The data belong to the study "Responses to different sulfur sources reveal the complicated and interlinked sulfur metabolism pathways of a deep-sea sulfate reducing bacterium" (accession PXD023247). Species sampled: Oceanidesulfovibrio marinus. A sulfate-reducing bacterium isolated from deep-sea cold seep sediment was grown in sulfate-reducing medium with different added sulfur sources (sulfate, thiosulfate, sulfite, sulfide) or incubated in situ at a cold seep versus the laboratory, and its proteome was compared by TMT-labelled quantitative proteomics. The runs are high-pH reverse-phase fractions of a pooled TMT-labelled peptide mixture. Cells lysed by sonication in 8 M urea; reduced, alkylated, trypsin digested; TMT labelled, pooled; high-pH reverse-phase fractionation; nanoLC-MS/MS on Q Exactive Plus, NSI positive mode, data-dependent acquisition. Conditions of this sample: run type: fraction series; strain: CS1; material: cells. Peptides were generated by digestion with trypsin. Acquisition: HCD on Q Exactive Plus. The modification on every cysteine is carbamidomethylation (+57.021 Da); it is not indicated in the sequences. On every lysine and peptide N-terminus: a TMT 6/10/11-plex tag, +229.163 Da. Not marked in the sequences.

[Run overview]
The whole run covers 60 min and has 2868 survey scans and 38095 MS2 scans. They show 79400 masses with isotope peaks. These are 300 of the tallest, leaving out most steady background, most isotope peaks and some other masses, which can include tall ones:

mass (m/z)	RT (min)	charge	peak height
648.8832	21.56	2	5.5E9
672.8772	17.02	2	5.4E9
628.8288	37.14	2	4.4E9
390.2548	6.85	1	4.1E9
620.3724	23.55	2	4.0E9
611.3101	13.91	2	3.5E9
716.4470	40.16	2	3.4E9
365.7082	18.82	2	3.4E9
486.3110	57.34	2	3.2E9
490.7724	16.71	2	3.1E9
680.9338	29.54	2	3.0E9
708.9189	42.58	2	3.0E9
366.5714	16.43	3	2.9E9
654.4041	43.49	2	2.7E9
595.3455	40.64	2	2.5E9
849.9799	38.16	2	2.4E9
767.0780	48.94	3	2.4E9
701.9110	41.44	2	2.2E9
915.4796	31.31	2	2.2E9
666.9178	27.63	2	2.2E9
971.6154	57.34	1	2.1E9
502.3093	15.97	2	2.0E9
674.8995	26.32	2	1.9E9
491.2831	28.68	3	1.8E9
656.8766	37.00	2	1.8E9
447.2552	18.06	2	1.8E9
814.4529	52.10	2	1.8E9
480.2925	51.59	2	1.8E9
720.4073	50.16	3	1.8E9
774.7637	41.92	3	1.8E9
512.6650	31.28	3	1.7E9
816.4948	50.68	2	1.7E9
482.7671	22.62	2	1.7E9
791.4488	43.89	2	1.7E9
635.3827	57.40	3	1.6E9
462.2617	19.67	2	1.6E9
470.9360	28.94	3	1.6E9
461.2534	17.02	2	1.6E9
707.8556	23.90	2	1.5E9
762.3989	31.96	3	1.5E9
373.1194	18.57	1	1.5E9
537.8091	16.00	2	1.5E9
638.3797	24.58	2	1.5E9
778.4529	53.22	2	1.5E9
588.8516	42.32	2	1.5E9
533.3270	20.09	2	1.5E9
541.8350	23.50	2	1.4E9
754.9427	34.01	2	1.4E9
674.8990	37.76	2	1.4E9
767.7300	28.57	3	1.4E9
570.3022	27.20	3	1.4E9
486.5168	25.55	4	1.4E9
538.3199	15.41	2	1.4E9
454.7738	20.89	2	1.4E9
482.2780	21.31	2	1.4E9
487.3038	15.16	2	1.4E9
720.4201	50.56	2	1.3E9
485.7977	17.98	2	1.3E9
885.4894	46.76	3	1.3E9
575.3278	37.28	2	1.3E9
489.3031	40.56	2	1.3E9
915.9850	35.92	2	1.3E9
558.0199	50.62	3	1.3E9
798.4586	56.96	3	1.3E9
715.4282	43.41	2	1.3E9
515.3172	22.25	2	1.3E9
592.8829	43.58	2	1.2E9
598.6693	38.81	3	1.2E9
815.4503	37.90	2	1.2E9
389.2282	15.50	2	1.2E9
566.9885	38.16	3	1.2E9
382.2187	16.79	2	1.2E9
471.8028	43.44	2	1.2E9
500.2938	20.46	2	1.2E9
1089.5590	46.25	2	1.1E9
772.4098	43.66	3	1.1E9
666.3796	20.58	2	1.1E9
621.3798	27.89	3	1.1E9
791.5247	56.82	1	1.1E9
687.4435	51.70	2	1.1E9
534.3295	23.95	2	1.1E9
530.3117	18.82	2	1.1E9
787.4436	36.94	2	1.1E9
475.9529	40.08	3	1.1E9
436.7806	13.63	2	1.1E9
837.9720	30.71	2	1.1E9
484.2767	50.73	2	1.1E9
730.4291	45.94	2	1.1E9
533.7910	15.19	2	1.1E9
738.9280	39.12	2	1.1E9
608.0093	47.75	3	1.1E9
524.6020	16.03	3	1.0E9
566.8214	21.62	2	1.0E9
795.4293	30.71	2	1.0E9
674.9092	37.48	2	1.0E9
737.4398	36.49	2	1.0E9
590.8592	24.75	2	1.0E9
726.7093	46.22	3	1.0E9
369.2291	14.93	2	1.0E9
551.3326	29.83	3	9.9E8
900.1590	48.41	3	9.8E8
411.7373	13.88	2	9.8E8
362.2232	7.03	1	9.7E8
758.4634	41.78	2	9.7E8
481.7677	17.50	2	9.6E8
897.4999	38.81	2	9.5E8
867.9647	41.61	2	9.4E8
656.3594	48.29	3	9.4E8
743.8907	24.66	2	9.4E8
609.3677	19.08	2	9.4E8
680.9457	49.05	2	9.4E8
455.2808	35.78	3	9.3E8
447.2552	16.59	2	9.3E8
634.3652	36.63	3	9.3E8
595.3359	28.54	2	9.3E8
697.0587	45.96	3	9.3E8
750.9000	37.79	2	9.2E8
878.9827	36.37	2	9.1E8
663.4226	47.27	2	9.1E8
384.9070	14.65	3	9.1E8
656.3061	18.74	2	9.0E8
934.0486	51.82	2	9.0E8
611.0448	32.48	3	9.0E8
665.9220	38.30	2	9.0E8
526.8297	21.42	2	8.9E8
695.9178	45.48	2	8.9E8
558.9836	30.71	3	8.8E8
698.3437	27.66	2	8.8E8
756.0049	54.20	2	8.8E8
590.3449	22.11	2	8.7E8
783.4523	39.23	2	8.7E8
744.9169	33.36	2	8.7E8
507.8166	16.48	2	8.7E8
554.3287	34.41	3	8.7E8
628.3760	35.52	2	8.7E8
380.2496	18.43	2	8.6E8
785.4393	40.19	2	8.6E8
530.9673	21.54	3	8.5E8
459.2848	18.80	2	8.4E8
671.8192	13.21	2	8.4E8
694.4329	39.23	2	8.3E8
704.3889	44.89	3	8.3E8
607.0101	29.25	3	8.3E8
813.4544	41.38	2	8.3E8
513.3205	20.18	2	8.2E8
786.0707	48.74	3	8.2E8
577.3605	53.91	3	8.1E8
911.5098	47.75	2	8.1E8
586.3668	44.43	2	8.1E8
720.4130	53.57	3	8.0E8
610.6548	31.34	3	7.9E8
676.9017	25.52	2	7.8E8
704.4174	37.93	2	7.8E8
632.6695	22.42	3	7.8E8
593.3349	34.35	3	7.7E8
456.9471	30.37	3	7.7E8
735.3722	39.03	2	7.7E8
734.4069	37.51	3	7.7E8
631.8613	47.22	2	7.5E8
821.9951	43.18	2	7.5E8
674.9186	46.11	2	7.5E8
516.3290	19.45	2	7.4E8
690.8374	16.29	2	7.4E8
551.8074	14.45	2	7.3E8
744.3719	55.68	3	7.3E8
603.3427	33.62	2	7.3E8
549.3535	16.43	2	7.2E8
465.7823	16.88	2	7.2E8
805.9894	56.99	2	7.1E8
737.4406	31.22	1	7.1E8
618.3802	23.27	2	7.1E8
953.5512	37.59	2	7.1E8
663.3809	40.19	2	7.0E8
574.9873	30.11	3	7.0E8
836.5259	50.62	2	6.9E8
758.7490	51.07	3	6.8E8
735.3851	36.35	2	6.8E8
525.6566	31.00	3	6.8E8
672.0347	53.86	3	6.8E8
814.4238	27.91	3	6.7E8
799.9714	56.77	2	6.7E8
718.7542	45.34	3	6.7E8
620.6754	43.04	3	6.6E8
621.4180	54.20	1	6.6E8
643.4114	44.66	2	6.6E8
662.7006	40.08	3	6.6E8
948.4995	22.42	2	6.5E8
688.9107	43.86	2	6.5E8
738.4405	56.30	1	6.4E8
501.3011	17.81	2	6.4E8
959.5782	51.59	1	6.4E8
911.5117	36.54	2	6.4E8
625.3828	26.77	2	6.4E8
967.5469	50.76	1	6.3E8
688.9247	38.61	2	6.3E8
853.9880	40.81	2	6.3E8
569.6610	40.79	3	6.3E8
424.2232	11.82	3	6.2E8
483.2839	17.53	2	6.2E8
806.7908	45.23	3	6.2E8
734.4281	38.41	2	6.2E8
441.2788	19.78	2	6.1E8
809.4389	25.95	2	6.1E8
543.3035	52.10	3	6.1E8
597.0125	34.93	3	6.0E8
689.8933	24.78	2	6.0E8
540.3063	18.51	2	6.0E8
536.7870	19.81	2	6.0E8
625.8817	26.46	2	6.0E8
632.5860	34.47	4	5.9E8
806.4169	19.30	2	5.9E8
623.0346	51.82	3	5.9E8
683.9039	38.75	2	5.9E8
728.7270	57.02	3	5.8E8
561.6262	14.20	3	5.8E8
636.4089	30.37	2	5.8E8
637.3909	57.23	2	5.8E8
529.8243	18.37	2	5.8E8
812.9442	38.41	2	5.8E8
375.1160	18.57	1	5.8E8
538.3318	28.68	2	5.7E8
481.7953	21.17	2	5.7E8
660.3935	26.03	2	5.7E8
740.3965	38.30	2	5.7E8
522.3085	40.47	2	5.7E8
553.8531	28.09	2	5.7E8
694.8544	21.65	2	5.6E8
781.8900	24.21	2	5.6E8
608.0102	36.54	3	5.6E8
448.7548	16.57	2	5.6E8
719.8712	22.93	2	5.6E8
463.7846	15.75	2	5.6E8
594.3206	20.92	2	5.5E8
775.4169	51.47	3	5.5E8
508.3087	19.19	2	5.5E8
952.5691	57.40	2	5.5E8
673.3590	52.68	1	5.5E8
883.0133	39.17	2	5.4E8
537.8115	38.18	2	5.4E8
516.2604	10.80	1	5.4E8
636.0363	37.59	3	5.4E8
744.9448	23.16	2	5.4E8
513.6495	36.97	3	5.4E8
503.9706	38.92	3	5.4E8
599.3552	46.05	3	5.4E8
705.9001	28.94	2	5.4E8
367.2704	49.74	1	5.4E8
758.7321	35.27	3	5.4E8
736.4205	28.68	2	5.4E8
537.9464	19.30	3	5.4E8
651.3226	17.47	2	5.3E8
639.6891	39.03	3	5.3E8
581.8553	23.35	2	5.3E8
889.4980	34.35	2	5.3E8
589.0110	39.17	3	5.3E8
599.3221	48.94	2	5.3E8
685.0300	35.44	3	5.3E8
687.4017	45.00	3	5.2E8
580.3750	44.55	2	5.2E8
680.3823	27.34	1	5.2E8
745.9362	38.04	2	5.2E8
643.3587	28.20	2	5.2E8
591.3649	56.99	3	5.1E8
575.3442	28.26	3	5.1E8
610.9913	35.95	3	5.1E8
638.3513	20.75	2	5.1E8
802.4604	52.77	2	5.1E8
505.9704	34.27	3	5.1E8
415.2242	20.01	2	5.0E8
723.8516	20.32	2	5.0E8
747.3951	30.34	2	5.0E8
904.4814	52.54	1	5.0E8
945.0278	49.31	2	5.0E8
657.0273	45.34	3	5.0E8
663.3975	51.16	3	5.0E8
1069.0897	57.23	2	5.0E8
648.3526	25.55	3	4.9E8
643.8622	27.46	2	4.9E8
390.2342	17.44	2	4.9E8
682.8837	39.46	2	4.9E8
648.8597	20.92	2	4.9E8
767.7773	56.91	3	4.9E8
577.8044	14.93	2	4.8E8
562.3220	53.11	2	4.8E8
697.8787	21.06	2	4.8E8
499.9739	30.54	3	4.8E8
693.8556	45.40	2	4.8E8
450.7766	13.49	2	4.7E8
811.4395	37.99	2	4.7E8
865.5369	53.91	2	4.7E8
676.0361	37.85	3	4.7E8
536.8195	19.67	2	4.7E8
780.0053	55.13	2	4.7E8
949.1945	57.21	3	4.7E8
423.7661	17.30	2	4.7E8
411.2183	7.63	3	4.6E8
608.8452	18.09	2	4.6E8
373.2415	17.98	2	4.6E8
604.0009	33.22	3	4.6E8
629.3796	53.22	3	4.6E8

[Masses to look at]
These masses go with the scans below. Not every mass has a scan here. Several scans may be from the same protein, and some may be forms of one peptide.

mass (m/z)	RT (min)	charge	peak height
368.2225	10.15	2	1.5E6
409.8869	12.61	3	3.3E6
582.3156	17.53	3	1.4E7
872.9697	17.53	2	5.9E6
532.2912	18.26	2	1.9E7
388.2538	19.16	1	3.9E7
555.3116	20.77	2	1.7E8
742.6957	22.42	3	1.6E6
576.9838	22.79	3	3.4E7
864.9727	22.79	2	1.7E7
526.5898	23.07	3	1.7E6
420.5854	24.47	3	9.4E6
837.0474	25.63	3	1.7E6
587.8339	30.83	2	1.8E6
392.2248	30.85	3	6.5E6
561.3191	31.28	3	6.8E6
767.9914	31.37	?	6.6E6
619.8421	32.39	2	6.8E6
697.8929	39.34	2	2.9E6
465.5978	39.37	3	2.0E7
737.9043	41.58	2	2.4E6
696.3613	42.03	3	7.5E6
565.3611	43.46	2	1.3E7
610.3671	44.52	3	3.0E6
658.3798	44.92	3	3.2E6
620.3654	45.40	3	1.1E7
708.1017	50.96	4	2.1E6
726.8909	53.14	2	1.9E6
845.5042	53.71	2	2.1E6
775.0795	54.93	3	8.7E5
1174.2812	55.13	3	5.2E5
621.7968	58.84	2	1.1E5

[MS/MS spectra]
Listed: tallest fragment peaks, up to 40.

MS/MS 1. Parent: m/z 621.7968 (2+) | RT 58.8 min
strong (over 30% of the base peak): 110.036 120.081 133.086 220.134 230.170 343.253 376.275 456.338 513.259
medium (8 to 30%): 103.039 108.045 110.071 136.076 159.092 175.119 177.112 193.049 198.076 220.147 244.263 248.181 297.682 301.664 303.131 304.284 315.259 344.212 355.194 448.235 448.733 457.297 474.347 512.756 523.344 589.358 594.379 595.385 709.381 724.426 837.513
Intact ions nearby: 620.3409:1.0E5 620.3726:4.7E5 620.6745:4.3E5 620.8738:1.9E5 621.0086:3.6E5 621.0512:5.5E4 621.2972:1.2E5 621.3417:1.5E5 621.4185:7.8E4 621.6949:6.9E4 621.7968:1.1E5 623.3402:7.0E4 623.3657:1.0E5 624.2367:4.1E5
Peak assignments: -
Peptide matches: not identified

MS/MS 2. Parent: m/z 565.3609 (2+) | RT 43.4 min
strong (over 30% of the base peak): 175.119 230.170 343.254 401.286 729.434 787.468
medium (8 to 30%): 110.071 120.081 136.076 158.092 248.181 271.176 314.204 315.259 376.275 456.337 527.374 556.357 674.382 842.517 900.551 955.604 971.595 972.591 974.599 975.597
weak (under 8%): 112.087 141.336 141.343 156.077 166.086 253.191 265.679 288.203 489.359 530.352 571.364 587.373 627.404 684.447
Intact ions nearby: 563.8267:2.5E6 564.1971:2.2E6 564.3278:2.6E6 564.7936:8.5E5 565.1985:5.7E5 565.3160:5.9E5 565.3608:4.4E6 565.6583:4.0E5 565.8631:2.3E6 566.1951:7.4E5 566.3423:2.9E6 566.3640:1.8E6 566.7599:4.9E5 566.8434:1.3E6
Peak assignments:
112.087,immonium R-NH3
158.092,y1-NH3
175.119,y1
230.170,cleaved tag
271.176,y2-NH3
288.203,y2
315.259,a1
343.254,b1
401.286,y3
456.337,b2
527.374,b3
556.357,precursor-H2O²⁺
674.382,y6
729.434,b5
787.468,y7
842.517,b6
955.604,b7
Peptide matches:
1) IIASDLLR 99%
Source protein: Histidine phosphatase family protein (E8L03_00605, A0ABX6NKU6)

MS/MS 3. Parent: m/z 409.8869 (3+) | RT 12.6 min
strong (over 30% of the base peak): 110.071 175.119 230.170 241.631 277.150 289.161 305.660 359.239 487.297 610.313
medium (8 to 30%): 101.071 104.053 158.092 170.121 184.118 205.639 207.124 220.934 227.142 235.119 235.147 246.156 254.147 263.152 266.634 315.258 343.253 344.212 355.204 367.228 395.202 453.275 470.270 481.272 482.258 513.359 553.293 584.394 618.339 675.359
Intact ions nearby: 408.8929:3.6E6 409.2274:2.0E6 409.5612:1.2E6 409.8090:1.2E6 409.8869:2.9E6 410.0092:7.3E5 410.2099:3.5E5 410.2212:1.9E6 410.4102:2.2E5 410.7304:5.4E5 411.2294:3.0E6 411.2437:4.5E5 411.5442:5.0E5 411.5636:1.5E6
Peak assignments:
101.071,immonium Q
104.053,immonium M
110.071,immonium H
158.092,y1-NH3
175.119,y1
184.118,b1²⁺
230.170,cleaved tag
241.631,b2²⁺
246.156,y2
277.150,b3²⁺
305.660,b4²⁺
359.239,y3
367.228,b1
470.270,y4-NH3
482.258,b2
487.297,y4
553.293,b3
610.313,b4
618.339,y5
675.359,y6
Peptide matches:
1) HDAGMQLAR 99%
Source protein: Phosphoribosyltransferase (DQK91_16035, A0A6P1ZDC2)

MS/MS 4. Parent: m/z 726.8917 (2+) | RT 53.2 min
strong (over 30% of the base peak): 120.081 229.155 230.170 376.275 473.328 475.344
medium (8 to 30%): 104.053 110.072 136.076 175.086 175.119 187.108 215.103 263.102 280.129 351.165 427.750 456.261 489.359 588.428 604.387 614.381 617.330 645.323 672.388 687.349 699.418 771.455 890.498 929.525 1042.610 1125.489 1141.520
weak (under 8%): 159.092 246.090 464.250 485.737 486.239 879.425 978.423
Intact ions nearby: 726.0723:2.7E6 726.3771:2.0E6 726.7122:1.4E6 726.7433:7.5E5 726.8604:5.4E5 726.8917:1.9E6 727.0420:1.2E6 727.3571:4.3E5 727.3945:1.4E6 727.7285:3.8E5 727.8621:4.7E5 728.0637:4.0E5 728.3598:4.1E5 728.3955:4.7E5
Peak assignments:
104.053,immonium M
120.081,immonium F
230.170,cleaved tag
263.102,y2-NH3
280.129,y2
672.388,b5
771.455,b6
929.525,b8
1042.610,b9
Peptide matches:
1) LQGGSVTGLMNF 80%
2) something unlisted 20%
Source protein: Flagellar hook-associated protein 1 (flgK, A0A6P1ZI35), if the peptide is right

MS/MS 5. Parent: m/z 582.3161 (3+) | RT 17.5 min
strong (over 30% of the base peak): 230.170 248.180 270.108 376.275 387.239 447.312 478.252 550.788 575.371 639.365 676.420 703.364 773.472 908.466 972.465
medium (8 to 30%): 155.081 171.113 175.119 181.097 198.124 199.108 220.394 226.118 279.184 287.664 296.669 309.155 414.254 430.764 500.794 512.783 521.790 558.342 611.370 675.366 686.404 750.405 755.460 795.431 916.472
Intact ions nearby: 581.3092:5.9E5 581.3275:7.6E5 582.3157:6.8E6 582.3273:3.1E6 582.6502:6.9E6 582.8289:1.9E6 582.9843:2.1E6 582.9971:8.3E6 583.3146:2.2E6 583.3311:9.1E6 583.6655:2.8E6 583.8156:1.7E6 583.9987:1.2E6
Peak assignments:
155.081,internal PG
171.113,internal TP-CO
181.097,internal TP-H2O
198.124,internal PQ-CO
199.108,internal TP
226.118,internal PQ
230.170,cleaved tag
270.108,internal PGD
376.275,y1
387.239,y5²⁺
414.254,b2-CH4SO
447.312,y2
478.252,b2
512.783,y8-H2O²⁺
521.790,y8²⁺
558.342,y3-NH3
575.371,y3
639.365,b4-CH4SO
675.366,a4
676.420,y4
703.364,b4
755.460,y5-H2O
773.472,y5
908.466,b7-CH4SO
972.465,b7
Peptide matches:
1) M[+15.9949]TPQPGDPTQAK 99%
Source protein: Membrane protein insertase YidC (yidC, A0A6P1ZLU5)

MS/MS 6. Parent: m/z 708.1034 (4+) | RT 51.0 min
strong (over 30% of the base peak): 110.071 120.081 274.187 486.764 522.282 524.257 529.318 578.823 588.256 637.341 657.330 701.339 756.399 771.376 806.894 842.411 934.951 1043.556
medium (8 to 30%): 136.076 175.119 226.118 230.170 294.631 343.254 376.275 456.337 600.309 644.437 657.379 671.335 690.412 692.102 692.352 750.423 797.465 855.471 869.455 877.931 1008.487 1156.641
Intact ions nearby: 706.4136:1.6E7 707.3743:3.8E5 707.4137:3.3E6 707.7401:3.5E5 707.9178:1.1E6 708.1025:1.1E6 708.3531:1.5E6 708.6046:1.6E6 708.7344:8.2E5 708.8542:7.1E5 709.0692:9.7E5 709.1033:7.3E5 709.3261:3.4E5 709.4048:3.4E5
Peak assignments:
110.071,immonium H
120.081,immonium F
136.076,immonium Y
175.119,y1
226.118,internal QP
230.170,cleaved tag
294.631,y4²⁺
524.257,y4-CH4SO
529.318,b3
588.256,y4
600.309,y10-H2O²⁺
637.341,y5-CH4SO
657.379,b4
671.335,b10²⁺
692.102,precursor-CH4SO⁴⁺
692.352,precursor-CH4SO⁴⁺+i
701.339,y5
750.423,y6-CH4SO
771.376,b12²⁺
806.894,b13²⁺
842.411,b14²⁺
869.455,b6
877.931,b15²⁺
934.951,b16²⁺
1008.487,b17²⁺
Peptide matches:
1) ALDQPDYTHAAEAAANFILHEM[+15.9949]R 98%
Source protein: Thioredoxin domain-containing protein (E8L03_17265, A0ABX6NIV0)

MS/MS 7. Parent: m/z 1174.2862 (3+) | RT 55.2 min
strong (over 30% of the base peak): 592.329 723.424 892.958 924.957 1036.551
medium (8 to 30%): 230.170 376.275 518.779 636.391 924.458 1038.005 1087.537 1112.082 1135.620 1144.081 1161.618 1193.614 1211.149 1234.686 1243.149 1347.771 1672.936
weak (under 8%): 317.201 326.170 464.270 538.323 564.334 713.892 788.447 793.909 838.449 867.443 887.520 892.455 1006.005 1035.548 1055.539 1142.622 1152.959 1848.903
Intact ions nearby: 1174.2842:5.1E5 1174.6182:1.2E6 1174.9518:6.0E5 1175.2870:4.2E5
Peak assignments: -
Peptide matches: no peptide assigned

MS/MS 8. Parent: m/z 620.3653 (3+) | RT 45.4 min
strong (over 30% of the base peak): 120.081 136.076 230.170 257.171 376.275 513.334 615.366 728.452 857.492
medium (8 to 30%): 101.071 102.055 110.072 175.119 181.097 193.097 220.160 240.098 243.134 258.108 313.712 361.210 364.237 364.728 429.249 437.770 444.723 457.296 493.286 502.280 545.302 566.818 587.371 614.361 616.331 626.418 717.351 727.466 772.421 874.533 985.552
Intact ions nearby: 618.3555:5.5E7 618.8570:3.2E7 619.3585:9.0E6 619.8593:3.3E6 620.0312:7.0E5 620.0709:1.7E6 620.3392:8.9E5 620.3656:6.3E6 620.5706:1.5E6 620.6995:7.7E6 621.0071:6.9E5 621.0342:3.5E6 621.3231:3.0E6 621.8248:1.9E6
Peak assignments:
101.071,immonium Q
102.055,immonium E
110.072,immonium H
120.081,immonium F
230.170,cleaved tag
240.098,internal EQ-H2O
243.134,internal LE
257.171,y2²⁺
258.108,internal EQ
313.712,y3²⁺
364.237,y4²⁺
376.275,y1
437.770,y5²⁺
493.286,y6-NH3²⁺
502.280,b4
513.334,y2
587.371,a5
614.361,precursor-H2O³⁺
615.366,b5
626.418,y3
727.466,y4
728.452,b6
857.492,b7
874.533,y5
985.552,b8
Peptide matches:
1) SAGGILEQFTLHK 99%
Source protein: Membrane protein insertase YidC (yidC, A0A6P1ZLU5)

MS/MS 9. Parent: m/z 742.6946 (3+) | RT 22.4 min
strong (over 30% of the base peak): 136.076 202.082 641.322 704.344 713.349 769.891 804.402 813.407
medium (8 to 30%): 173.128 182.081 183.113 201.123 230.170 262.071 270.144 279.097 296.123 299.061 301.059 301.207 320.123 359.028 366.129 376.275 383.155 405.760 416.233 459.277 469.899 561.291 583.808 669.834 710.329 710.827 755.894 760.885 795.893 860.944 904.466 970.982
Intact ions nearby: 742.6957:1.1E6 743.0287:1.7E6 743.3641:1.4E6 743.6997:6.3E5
Peak assignments: -
Peptide matches: no reliable match

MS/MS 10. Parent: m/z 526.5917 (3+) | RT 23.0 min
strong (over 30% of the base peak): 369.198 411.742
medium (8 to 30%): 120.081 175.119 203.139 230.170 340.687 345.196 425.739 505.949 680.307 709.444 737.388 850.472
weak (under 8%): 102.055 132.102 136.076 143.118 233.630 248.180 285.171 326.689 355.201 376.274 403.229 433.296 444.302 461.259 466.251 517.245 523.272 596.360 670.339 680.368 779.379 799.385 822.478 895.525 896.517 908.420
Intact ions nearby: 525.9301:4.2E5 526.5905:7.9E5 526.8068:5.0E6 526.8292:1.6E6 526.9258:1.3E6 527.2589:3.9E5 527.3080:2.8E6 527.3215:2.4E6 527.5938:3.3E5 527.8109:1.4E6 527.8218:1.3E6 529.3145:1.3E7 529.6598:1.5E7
Peak assignments:
102.055,immonium E
120.081,immonium F
136.076,immonium Y
175.119,y1
230.170,cleaved tag
233.630,y4²⁺
345.196,b1
369.198,y3
466.251,y4
517.245,b3
523.272,y5
670.339,y6
680.307,b4
779.379,b5
799.385,y7
908.420,b6
Peptide matches:
1) DN[+0.9840]GYVEFGPGHR 95%
Source protein: D-lactate dehydrogenase (cytochrome) (DQK91_07970, A0A6P1ZIW2)

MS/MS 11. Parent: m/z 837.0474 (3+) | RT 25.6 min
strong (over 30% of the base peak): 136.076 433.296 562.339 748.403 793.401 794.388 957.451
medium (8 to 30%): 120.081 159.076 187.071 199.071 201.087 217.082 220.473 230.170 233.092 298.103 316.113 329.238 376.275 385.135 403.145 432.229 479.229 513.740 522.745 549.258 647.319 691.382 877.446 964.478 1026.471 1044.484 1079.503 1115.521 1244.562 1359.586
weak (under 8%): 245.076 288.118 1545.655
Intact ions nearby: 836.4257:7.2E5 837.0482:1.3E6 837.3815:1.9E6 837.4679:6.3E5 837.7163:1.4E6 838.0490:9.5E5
Peak assignments:
120.081,immonium F
136.076,immonium Y
159.076,internal TG
187.071,internal DA
199.071,internal DT-H2O
201.087,internal AE
217.082,internal DT
230.170,cleaved tag
245.076,internal ED
288.118,internal SAE
298.103,internal AED-H2O
316.113,internal AED
376.275,y1
403.145,internal SAED
432.229,b2
433.296,y2
562.339,y3
647.319,b5
691.382,y4
748.403,y5
794.388,b6
877.446,y6
957.451,b7
964.478,y7
1026.471,b8-H2O
1044.484,b8
1079.503,y8
1115.521,b9
1244.562,b10
1359.586,b11
1545.655,b13
Peptide matches:
1) SDTGGFYSAEDADSEGEEGK 99%
Source protein: Thioredoxin domain-containing protein (E8L03_17265, A0ABX6NIV0)

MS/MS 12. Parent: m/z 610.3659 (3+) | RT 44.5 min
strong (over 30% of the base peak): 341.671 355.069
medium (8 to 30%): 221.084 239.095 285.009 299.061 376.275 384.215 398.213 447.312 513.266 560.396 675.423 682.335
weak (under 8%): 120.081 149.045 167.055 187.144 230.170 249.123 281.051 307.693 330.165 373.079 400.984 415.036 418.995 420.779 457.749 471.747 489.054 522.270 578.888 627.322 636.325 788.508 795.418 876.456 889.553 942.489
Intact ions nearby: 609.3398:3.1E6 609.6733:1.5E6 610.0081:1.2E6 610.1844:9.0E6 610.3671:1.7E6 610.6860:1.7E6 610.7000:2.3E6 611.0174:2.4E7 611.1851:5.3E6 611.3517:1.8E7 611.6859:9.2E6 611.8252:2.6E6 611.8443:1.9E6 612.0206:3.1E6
Peak assignments:
230.170,cleaved tag
307.693,b3²⁺
420.779,b5²⁺
675.423,b10²⁺
876.456,y8
Peptide matches:
1) RVEILIGPELYAAR 90%
Source protein: OmpA-like domain-containing protein (E8L03_17150, A0ABX6NK82)
Likely co-fragmented peptide: AHEDIFTLDLAK, charge 3, m/z 611.02; its peaks: y1 376.275, y2 447.312, y3 560.396, b4 682.335, y5 788.508, b5 795.418, y6 889.553, b6 942.489

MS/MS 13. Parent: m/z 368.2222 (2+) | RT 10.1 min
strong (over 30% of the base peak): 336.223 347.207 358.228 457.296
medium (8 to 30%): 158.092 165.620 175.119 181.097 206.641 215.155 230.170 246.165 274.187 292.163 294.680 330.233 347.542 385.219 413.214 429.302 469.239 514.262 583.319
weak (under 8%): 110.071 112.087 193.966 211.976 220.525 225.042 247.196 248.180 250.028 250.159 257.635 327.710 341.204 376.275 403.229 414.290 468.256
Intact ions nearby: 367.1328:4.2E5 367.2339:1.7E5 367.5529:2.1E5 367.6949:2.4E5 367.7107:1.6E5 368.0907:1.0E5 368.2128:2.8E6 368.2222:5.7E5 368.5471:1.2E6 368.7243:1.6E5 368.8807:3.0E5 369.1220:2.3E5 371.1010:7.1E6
Peak assignments: -
Peptide matches: none found

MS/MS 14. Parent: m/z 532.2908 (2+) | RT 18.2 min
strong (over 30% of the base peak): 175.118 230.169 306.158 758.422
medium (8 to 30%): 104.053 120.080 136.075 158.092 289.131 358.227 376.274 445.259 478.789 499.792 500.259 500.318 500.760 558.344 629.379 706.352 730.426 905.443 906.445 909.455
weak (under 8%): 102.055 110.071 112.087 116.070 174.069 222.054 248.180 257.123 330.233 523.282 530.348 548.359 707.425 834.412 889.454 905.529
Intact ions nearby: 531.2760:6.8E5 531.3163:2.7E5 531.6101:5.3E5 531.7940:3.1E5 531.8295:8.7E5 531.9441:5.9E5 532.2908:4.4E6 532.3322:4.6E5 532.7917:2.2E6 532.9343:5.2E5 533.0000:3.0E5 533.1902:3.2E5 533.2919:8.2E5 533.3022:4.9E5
Peak assignments:
102.055,immonium E
104.053,immonium M
112.087,immonium R-NH3
158.092,y1-NH3
175.118,y1
230.169,cleaved tag
289.131,y2-NH3
306.158,y2
330.233,a1
358.227,b1
445.259,b2
523.282,precursor-H2O²⁺
530.348,a3
558.344,b3
629.379,b4
706.352,y6
730.426,a5
758.422,b5
889.454,b6
Peptide matches:
1) QSLAEMR 99%
Source protein: OmpA-like domain-containing protein (E8L03_17150, A0ABX6NK82)

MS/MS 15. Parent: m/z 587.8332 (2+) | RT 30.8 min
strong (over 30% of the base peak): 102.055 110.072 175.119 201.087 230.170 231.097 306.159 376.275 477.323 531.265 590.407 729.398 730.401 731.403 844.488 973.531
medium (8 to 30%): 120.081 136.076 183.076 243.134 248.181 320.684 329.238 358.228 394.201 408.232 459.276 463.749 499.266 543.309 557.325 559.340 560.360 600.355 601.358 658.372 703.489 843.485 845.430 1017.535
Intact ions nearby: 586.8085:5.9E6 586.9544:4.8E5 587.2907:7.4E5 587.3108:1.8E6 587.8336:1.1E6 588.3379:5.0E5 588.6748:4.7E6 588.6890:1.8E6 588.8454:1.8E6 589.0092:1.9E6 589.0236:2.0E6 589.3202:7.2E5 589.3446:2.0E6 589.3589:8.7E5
Peak assignments:
102.055,immonium E
175.119,y1
230.170,cleaved tag
358.228,b1
459.276,a2
600.355,b3
729.398,b4
Peptide matches:
1) QEIESAIR 20%
2) FILHEMR 20%
3) something unlisted 60%
More than one peptide fits the precursor and some of the fragments.

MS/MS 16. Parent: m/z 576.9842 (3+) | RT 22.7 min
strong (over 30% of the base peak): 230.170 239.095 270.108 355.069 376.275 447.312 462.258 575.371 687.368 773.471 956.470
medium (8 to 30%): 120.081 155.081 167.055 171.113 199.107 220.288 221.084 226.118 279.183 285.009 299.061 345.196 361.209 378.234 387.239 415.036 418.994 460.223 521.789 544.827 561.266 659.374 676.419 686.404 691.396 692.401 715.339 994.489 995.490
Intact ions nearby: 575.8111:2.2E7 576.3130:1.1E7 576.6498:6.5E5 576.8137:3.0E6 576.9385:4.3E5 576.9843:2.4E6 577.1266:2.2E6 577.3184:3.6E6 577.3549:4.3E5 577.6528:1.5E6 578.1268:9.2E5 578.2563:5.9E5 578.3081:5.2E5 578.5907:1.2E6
Against scan 5, this peptide measures about 16.00 Da lighter. Recurring here: that scan's y1, y2, y3, y4, y5, y5²⁺ and y8²⁺. Moved by the same mass: that scan's b2 to 462.258, b4 to 687.368, b7 to 956.470.
Peak assignments:
155.081,internal PG
171.113,internal TP-CO
199.107,internal TP
226.118,internal PQ
230.170,cleaved tag
270.108,internal PGD
361.209,b1
376.275,y1
378.234,y5-H2O²⁺
387.239,y5²⁺
447.312,y2
462.258,b2
521.789,y8²⁺
575.371,y3
659.374,a4
676.419,y4
687.368,b4
773.471,y5
956.470,b7
Peptide matches:
1) MTPQPGDPTQAK 99%
Source protein: Membrane protein insertase YidC (yidC, A0A6P1ZLU5)

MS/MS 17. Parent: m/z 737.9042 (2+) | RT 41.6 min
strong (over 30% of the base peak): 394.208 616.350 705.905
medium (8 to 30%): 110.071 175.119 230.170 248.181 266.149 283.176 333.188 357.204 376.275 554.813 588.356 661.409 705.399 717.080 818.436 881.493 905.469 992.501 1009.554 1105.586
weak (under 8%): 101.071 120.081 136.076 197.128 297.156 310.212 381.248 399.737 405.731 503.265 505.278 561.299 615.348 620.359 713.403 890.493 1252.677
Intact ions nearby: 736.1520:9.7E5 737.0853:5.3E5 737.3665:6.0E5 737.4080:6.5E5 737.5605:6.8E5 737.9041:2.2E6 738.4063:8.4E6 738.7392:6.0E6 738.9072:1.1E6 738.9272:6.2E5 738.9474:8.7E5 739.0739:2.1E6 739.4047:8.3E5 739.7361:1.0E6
Peak assignments:
120.081,immonium F
230.170,cleaved tag
376.275,y1
705.905,precursor-CH4SO²⁺
Peptide matches:
1) GIEEM[+15.9949]FFK 25%
2) something unlisted 75%
Source protein: D-lactate dehydrogenase (cytochrome) (DQK91_07970, A0A6P1ZIW2), if the peptide is right
Likely co-fragmented peptide: ESGLPPAQVISSGTVLDSAR, charge 3, m/z 738.41; its peaks: y1 175.119, y3 333.188, b3 503.265, y5 561.299, b4 616.350, b5 713.403, y8 818.436, b7 881.493, y9 905.469, y10 992.501, b8 1009.554, y11 1105.586

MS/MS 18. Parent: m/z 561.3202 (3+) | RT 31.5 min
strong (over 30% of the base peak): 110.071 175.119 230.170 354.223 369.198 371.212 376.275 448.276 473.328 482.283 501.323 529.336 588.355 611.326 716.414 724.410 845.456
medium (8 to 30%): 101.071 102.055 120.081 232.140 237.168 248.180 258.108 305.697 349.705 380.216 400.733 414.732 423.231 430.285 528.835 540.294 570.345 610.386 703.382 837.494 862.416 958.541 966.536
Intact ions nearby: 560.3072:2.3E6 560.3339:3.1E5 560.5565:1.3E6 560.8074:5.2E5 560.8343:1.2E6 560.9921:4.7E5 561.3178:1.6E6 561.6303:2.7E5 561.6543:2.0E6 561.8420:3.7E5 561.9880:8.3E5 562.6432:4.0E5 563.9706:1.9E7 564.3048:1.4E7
Peak assignments:
101.071,immonium Q
102.055,immonium E
110.071,immonium H
175.119,y1
230.170,cleaved tag
232.140,y2
258.108,internal QE
369.198,y3
430.285,b2
473.328,a3
482.283,y4
501.323,b3
570.345,b4-H2O
588.355,b4
611.326,y5
716.414,b5
724.410,y6
837.494,y7
845.456,b6
958.541,b7
966.536,y8
Peptide matches:
1) SLASQELIEIHGR 99%
Source protein: Crp/Fnr family transcriptional regulator (DQK91_03905, A0A6P1ZN33)

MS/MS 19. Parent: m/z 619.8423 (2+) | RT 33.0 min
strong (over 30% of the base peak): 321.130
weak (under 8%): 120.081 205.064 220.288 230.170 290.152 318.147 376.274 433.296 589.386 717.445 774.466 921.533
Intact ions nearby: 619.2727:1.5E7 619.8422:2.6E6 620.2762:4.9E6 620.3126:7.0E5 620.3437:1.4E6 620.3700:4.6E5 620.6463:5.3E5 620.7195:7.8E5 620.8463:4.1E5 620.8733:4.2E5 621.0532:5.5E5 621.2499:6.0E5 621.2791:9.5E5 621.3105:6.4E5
Peak assignments: -
Peptide matches: unknown

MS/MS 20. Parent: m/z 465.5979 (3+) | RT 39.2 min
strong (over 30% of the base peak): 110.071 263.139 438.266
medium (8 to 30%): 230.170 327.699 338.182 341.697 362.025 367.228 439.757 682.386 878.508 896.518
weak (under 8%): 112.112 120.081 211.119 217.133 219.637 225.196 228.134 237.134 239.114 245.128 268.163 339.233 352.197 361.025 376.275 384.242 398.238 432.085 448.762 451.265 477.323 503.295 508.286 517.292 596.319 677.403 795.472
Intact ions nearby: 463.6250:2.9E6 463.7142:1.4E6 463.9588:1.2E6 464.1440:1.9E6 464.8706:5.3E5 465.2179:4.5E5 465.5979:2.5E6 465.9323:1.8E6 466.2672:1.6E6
Peak assignments:
110.071,immonium H
120.081,immonium F
211.119,internal TH-CO
219.637,b2²⁺
230.170,cleaved tag
237.134,internal HV
239.114,internal TH
245.128,y2-H2O
263.139,y2
268.163,b3²⁺
338.182,internal THV
339.233,a1
341.697,b4²⁺
352.197,internal ITH
367.228,b1
398.238,b5²⁺
438.266,b2
439.757,b6-H2O²⁺
448.762,b6²⁺
451.265,internal ITHV
508.286,b7-H2O²⁺
517.292,b7²⁺
596.319,internal PFITH
682.386,b4
795.472,b5
878.508,b6-H2O
896.518,b6
Peptide matches:
1) HAPFITHVPF 99%
Source protein: Membrane protein insertase YidC (yidC, A0A6P1ZLU5)

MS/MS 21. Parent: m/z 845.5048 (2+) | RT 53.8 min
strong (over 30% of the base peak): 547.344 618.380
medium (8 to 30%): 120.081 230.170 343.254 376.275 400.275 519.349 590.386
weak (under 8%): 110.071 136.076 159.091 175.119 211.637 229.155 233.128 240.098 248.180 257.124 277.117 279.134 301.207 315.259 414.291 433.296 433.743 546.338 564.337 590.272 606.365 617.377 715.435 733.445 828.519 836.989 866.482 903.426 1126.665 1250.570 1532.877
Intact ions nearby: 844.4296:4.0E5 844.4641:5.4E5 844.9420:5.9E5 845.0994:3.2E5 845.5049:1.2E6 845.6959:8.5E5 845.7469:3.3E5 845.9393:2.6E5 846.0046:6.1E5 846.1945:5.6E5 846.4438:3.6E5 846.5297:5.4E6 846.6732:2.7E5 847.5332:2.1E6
Peak assignments:
230.170,cleaved tag
301.207,b1
376.275,y1
414.291,b2
433.296,y2
564.337,y3
836.989,precursor-NH3²⁺
1126.665,b9
Peptide matches:
1) AIGINSLLDMGK 90%
Source protein: Flagellar hook-associated protein 1 (flgK, A0A6P1ZI35)

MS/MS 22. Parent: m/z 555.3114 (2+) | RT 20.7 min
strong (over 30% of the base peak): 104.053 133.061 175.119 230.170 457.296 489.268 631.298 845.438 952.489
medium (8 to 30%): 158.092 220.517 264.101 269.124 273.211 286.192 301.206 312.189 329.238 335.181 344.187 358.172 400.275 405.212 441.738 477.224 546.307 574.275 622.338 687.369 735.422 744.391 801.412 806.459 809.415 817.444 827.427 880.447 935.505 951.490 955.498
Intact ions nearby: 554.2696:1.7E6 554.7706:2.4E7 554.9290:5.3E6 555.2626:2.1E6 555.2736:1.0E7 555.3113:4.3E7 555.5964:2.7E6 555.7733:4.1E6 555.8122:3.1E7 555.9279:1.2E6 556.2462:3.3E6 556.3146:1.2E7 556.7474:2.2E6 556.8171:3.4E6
Peak assignments:
158.092,y1-NH3
175.119,y1
230.170,cleaved tag
273.211,a1
301.206,b1
358.172,y3-NH3
405.212,y7²⁺
546.307,precursor-H2O²⁺
622.338,b4
735.422,b5
806.459,b6
809.415,y7
935.505,b7
Peptide matches:
1) AYASLAER 99%
Source protein: Thioredoxin domain-containing protein (E8L03_17265, A0ABX6NIV0)

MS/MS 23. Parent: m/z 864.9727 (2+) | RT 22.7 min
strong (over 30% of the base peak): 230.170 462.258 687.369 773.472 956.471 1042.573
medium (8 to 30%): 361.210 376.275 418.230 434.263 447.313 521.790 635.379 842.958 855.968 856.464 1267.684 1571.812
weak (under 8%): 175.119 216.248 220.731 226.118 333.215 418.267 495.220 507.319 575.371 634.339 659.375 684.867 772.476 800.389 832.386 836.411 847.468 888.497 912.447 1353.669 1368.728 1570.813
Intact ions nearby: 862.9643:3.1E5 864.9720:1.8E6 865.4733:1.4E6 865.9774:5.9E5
Same neutral mass as scan 16, at another charge and at about the same time. The peaks in common include that scan's b2, b4, b7, y1, y2, y3, y5 and y8²⁺.
Peak assignments:
226.118,internal PQ
230.170,cleaved tag
333.215,a1
361.210,b1
376.275,y1
434.263,a2
447.313,y2
462.258,b2
495.220,internal PQPGD
521.790,y8²⁺
575.371,y3
659.375,a4
684.867,y11²⁺
687.369,b4
773.472,y5
855.968,precursor-H2O²⁺
856.464,precursor-NH3²⁺
888.497,y6
956.471,b7
1042.573,y8
1267.684,y10
1353.669,b11
1368.728,y11
Peptide matches:
1) MTPQPGDPTQAK 99%
Source protein: Membrane protein insertase YidC (yidC, A0A6P1ZLU5)

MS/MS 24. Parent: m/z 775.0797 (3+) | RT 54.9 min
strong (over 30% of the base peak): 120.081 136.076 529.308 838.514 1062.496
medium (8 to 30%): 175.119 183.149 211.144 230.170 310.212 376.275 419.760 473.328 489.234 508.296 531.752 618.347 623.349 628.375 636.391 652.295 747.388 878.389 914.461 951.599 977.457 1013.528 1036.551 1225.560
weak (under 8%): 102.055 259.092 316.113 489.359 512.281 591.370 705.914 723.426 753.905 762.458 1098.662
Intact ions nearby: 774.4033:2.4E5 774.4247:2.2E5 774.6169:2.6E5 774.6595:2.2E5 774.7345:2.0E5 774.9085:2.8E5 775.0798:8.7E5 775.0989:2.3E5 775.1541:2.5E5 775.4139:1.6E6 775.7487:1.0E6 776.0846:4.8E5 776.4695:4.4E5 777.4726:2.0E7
Peak assignments:
102.055,immonium E
120.081,immonium F
136.076,immonium Y
175.119,y1
183.149,internal LP-CO
211.144,internal LP
230.170,cleaved tag
259.092,internal EE
310.212,internal PLV
316.113,internal EEG
419.760,y8²⁺
512.281,y5-NH3
529.308,y5
618.347,b3
628.375,y6
747.388,b4
838.514,y8
951.599,y9
1062.496,b7
1098.662,y10
1225.560,b8
Peptide matches:
1) QM[+15.9949]LEEEGYFLPLVPGSIR 99%
Source protein: D-lactate dehydrogenase (cytochrome) (DQK91_07970, A0A6P1ZIW2)

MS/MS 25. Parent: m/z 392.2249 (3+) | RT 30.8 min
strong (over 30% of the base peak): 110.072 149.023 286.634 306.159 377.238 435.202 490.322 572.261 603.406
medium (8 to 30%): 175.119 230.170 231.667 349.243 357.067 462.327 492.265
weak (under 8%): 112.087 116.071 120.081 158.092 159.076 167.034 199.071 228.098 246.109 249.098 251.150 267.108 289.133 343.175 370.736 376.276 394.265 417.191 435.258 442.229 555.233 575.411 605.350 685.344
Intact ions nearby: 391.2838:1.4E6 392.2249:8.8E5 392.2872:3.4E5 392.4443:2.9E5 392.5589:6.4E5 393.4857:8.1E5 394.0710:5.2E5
Peak assignments:
110.072,immonium H
112.087,immonium R-NH3
120.081,immonium F
158.092,y1-NH3
175.119,y1
230.170,cleaved tag
249.098,internal HE-H2O
251.150,internal LH
267.108,internal HE
286.634,y4²⁺
289.133,y2-NH3
306.159,y2
343.175,y5²⁺
349.243,a1
370.736,b4²⁺
377.238,b1
417.191,y3-H2O
435.202,y3
435.258,b5²⁺
462.327,a2
490.322,b2
555.233,y4-NH3
572.261,y4
575.411,a3
603.406,b3
685.344,y5
Peptide matches:
1) FILHEMR 99%
Source protein: Thioredoxin domain-containing protein (E8L03_17265, A0ABX6NIV0)

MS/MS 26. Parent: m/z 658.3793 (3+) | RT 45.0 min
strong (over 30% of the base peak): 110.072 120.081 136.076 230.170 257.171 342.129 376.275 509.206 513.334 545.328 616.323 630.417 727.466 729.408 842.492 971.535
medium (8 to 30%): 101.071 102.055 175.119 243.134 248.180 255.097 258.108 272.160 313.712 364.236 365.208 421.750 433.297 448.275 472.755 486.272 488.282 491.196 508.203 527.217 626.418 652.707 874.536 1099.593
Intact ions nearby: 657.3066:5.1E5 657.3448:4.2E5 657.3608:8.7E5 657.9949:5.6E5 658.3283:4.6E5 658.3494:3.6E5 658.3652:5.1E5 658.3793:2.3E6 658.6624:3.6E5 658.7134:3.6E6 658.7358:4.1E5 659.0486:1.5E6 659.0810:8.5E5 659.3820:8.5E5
Compared with scan 8, the neutral mass is about 114.04 Da heavier. The peaks in common include that scan's y1, y2, y2²⁺, y3, y3²⁺, y4, y4²⁺ and y5. Moved by the same mass: scan 8's b4 to 616.323 (b5 here), b5 to 729.408 (b6 here), b6 to 842.492 (b7 here), b7 to 971.535 (b8 here), b8 to 1099.593 (b9 here).
Peak assignments:
101.071,immonium Q
102.055,immonium E
110.072,immonium H
120.081,immonium F
230.170,cleaved tag
243.134,internal LE
257.171,y2²⁺
258.108,internal EQ
313.712,y3²⁺
364.236,y4²⁺
376.275,y1
513.334,y2
616.323,b5
626.418,y3
652.707,precursor-NH3³⁺
727.466,y4
729.408,b6
842.492,b7
874.536,y5
971.535,b8
1099.593,b9
Peptide matches:
1) NSAGGILEQFTLHK 99%
Source protein: Membrane protein insertase YidC (yidC, A0A6P1ZLU5)

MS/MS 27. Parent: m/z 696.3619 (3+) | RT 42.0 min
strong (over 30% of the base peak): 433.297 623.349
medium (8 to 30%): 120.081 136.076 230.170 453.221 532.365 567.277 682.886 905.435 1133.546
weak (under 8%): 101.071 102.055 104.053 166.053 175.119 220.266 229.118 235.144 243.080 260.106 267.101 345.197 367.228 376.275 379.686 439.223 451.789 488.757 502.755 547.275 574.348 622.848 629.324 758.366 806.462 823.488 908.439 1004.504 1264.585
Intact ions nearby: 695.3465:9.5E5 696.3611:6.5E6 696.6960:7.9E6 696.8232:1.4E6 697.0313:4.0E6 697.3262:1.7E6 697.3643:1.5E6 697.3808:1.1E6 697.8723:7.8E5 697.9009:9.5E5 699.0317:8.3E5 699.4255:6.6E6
Peak assignments:
101.071,immonium Q
102.055,immonium E
104.053,immonium M
120.081,immonium F
136.076,immonium Y
229.118,internal VE
230.170,cleaved tag
260.106,internal MQ
367.228,b1
376.275,y1
379.686,b4²⁺
433.297,y2
453.221,b5²⁺
502.755,b6²⁺
532.365,y3
567.277,b7²⁺
629.324,b3
758.366,b4
806.462,y5-NH3
823.488,y5
905.435,b5
1004.504,b6
1133.546,b7
1264.585,b8
Peptide matches:
1) HFDEFVEMQYVGK 99%
Source protein: Flagellar hook-associated protein 1 (flgK, A0A6P1ZI35)

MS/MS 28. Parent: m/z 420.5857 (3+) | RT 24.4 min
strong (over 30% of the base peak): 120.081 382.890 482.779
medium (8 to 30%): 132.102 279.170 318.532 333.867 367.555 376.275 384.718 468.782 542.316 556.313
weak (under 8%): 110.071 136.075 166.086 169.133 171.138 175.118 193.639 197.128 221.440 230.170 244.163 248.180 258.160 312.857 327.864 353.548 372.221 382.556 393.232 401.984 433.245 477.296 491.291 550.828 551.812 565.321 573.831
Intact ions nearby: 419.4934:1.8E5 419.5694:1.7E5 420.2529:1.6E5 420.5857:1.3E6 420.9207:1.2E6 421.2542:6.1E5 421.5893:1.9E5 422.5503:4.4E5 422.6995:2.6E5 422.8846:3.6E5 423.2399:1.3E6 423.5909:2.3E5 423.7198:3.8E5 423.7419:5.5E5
Peak assignments:
120.081,immonium F
132.102,y1
193.639,b1²⁺
230.170,cleaved tag
258.160,b2²⁺
279.170,y2
384.718,b4-NH3²⁺
393.232,b4²⁺
433.245,b5-NH3²⁺
482.779,b6-NH3²⁺
491.291,b6²⁺
556.313,b7-NH3²⁺
Peptide matches:
1) RENRPVFL 98%
Source protein: Thioredoxin domain-containing protein (E8L03_17265, A0ABX6NIV0)

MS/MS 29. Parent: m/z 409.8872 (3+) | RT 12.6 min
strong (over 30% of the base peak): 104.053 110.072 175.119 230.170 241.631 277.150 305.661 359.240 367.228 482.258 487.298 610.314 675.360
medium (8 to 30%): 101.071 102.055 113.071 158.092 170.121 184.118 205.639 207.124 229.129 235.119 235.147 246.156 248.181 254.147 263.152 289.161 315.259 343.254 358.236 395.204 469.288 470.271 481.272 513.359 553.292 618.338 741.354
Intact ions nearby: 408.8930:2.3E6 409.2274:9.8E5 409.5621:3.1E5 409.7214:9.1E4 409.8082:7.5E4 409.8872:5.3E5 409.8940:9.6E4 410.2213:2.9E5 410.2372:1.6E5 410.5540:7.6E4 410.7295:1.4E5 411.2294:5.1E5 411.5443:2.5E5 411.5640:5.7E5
The same precursor as scan 3 and at about the same time. Recurring here: scan 3's b4, b4²⁺, y1, y2, y3, y4, y5 and y6.
Peak assignments:
101.071,immonium Q
104.053,immonium M
110.072,immonium H
158.092,y1-NH3
175.119,y1
184.118,b1²⁺
229.129,y2-NH3
230.170,cleaved tag
241.631,b2²⁺
246.156,y2
277.150,b3²⁺
305.661,b4²⁺
359.240,y3
367.228,b1
469.288,y4-H2O
470.271,y4-NH3
482.258,b2
487.298,y4
553.292,b3
610.314,b4
618.338,y5
675.360,y6
741.354,b5
Peptide matches:
1) HDAGMQLAR 99%
Source protein: Phosphoribosyltransferase (DQK91_16035, A0A6P1ZDC2)

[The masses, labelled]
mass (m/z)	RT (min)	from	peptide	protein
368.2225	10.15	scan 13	unlabelled	-
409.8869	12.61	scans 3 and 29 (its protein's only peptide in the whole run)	HDAGMQLAR	Phosphoribosyltransferase (A0A6P1ZDC2) (rests on one peptide)
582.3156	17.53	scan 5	M[+15.9949]TPQPGDPTQAK	yidC
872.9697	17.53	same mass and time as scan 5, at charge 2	M[+15.9949]TPQPGDPTQAK	yidC
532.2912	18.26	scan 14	QSLAEMR	OmpA-like domain-containing protein (A0ABX6NK82)
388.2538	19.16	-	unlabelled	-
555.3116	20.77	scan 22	AYASLAER	Thioredoxin domain-containing protein (A0ABX6NIV0)
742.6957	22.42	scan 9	unlabelled	-
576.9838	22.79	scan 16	MTPQPGDPTQAK	yidC
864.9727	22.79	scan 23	MTPQPGDPTQAK	yidC
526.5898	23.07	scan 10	DN[+0.9840]GYVEFGPGHR	D-lactate dehydrogenase (cytochrome) (A0A6P1ZIW2)
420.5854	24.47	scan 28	RENRPVFL	Thioredoxin domain-containing protein (A0ABX6NIV0)
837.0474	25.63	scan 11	SDTGGFYSAEDADSEGEEGK	Thioredoxin domain-containing protein (A0ABX6NIV0)
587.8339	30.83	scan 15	QEIESAIR (only a guess)	-
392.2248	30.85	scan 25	FILHEMR	Thioredoxin domain-containing protein (A0ABX6NIV0)
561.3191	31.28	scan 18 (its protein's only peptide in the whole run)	SLASQELIEIHGR	Crp/Fnr family transcriptional regulator (A0A6P1ZN33) (rests on one peptide)
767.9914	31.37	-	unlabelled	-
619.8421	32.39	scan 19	unlabelled	-
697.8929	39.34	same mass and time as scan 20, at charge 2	HAPFITHVPF	yidC
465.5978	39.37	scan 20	HAPFITHVPF	yidC
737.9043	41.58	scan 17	GIEEM[+15.9949]FFK (only a guess)	D-lactate dehydrogenase (cytochrome) (A0A6P1ZIW2), if the peptide is right
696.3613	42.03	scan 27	HFDEFVEMQYVGK	flgK
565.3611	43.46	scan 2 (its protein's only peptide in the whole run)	IIASDLLR	Histidine phosphatase family protein (A0ABX6NKU6) (rests on one peptide)
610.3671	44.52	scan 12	RVEILIGPELYAAR	OmpA-like domain-containing protein (A0ABX6NK82)
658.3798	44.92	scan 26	NSAGGILEQFTLHK	yidC
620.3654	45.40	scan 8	SAGGILEQFTLHK	yidC
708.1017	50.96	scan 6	ALDQPDYTHAAEAAANFILHEM[+15.9949]R	Thioredoxin domain-containing protein (A0ABX6NIV0)
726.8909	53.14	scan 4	LQGGSVTGLMNF (uncertain)	flgK, if the peptide is right
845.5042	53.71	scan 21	AIGINSLLDMGK	flgK
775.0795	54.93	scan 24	QM[+15.9949]LEEEGYFLPLVPGSIR	D-lactate dehydrogenase (cytochrome) (A0A6P1ZIW2)
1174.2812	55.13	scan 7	unlabelled	-
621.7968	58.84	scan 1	unlabelled	-

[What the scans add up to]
- Scans 5, 8, 16, 20, 23 and 26: 4 peptides of Membrane protein insertase YidC (yidC, A0A6P1ZLU5). These scans cover residues 87-100, 455-464 and 496-507 of its 549 residues.
- Scans 6, 11, 22, 25 and 28: 5 peptides of Thioredoxin domain-containing protein (E8L03_17265, A0ABX6NIV0). These scans cover residues 38-45, 189-196, 312-331 and 443-465 of its 696 residues.
- Scans 10 and 24: 2 peptides of D-lactate dehydrogenase (cytochrome) (DQK91_07970, A0A6P1ZIW2). These scans cover residues 116-127 and 133-150 of its 479 residues. Scan 17 may belong here too.
- Scans 12 and 14: 2 peptides of OmpA-like domain-containing protein (E8L03_17150, A0ABX6NK82). These scans cover residues 96-102 and 243-256 of its 256 residues.
- Scans 21 and 27: 2 peptides of Flagellar hook-associated protein 1 (flgK, A0A6P1ZI35). These scans cover residues 2-13 and 70-82 of its 725 residues. Scan 4 may belong here too.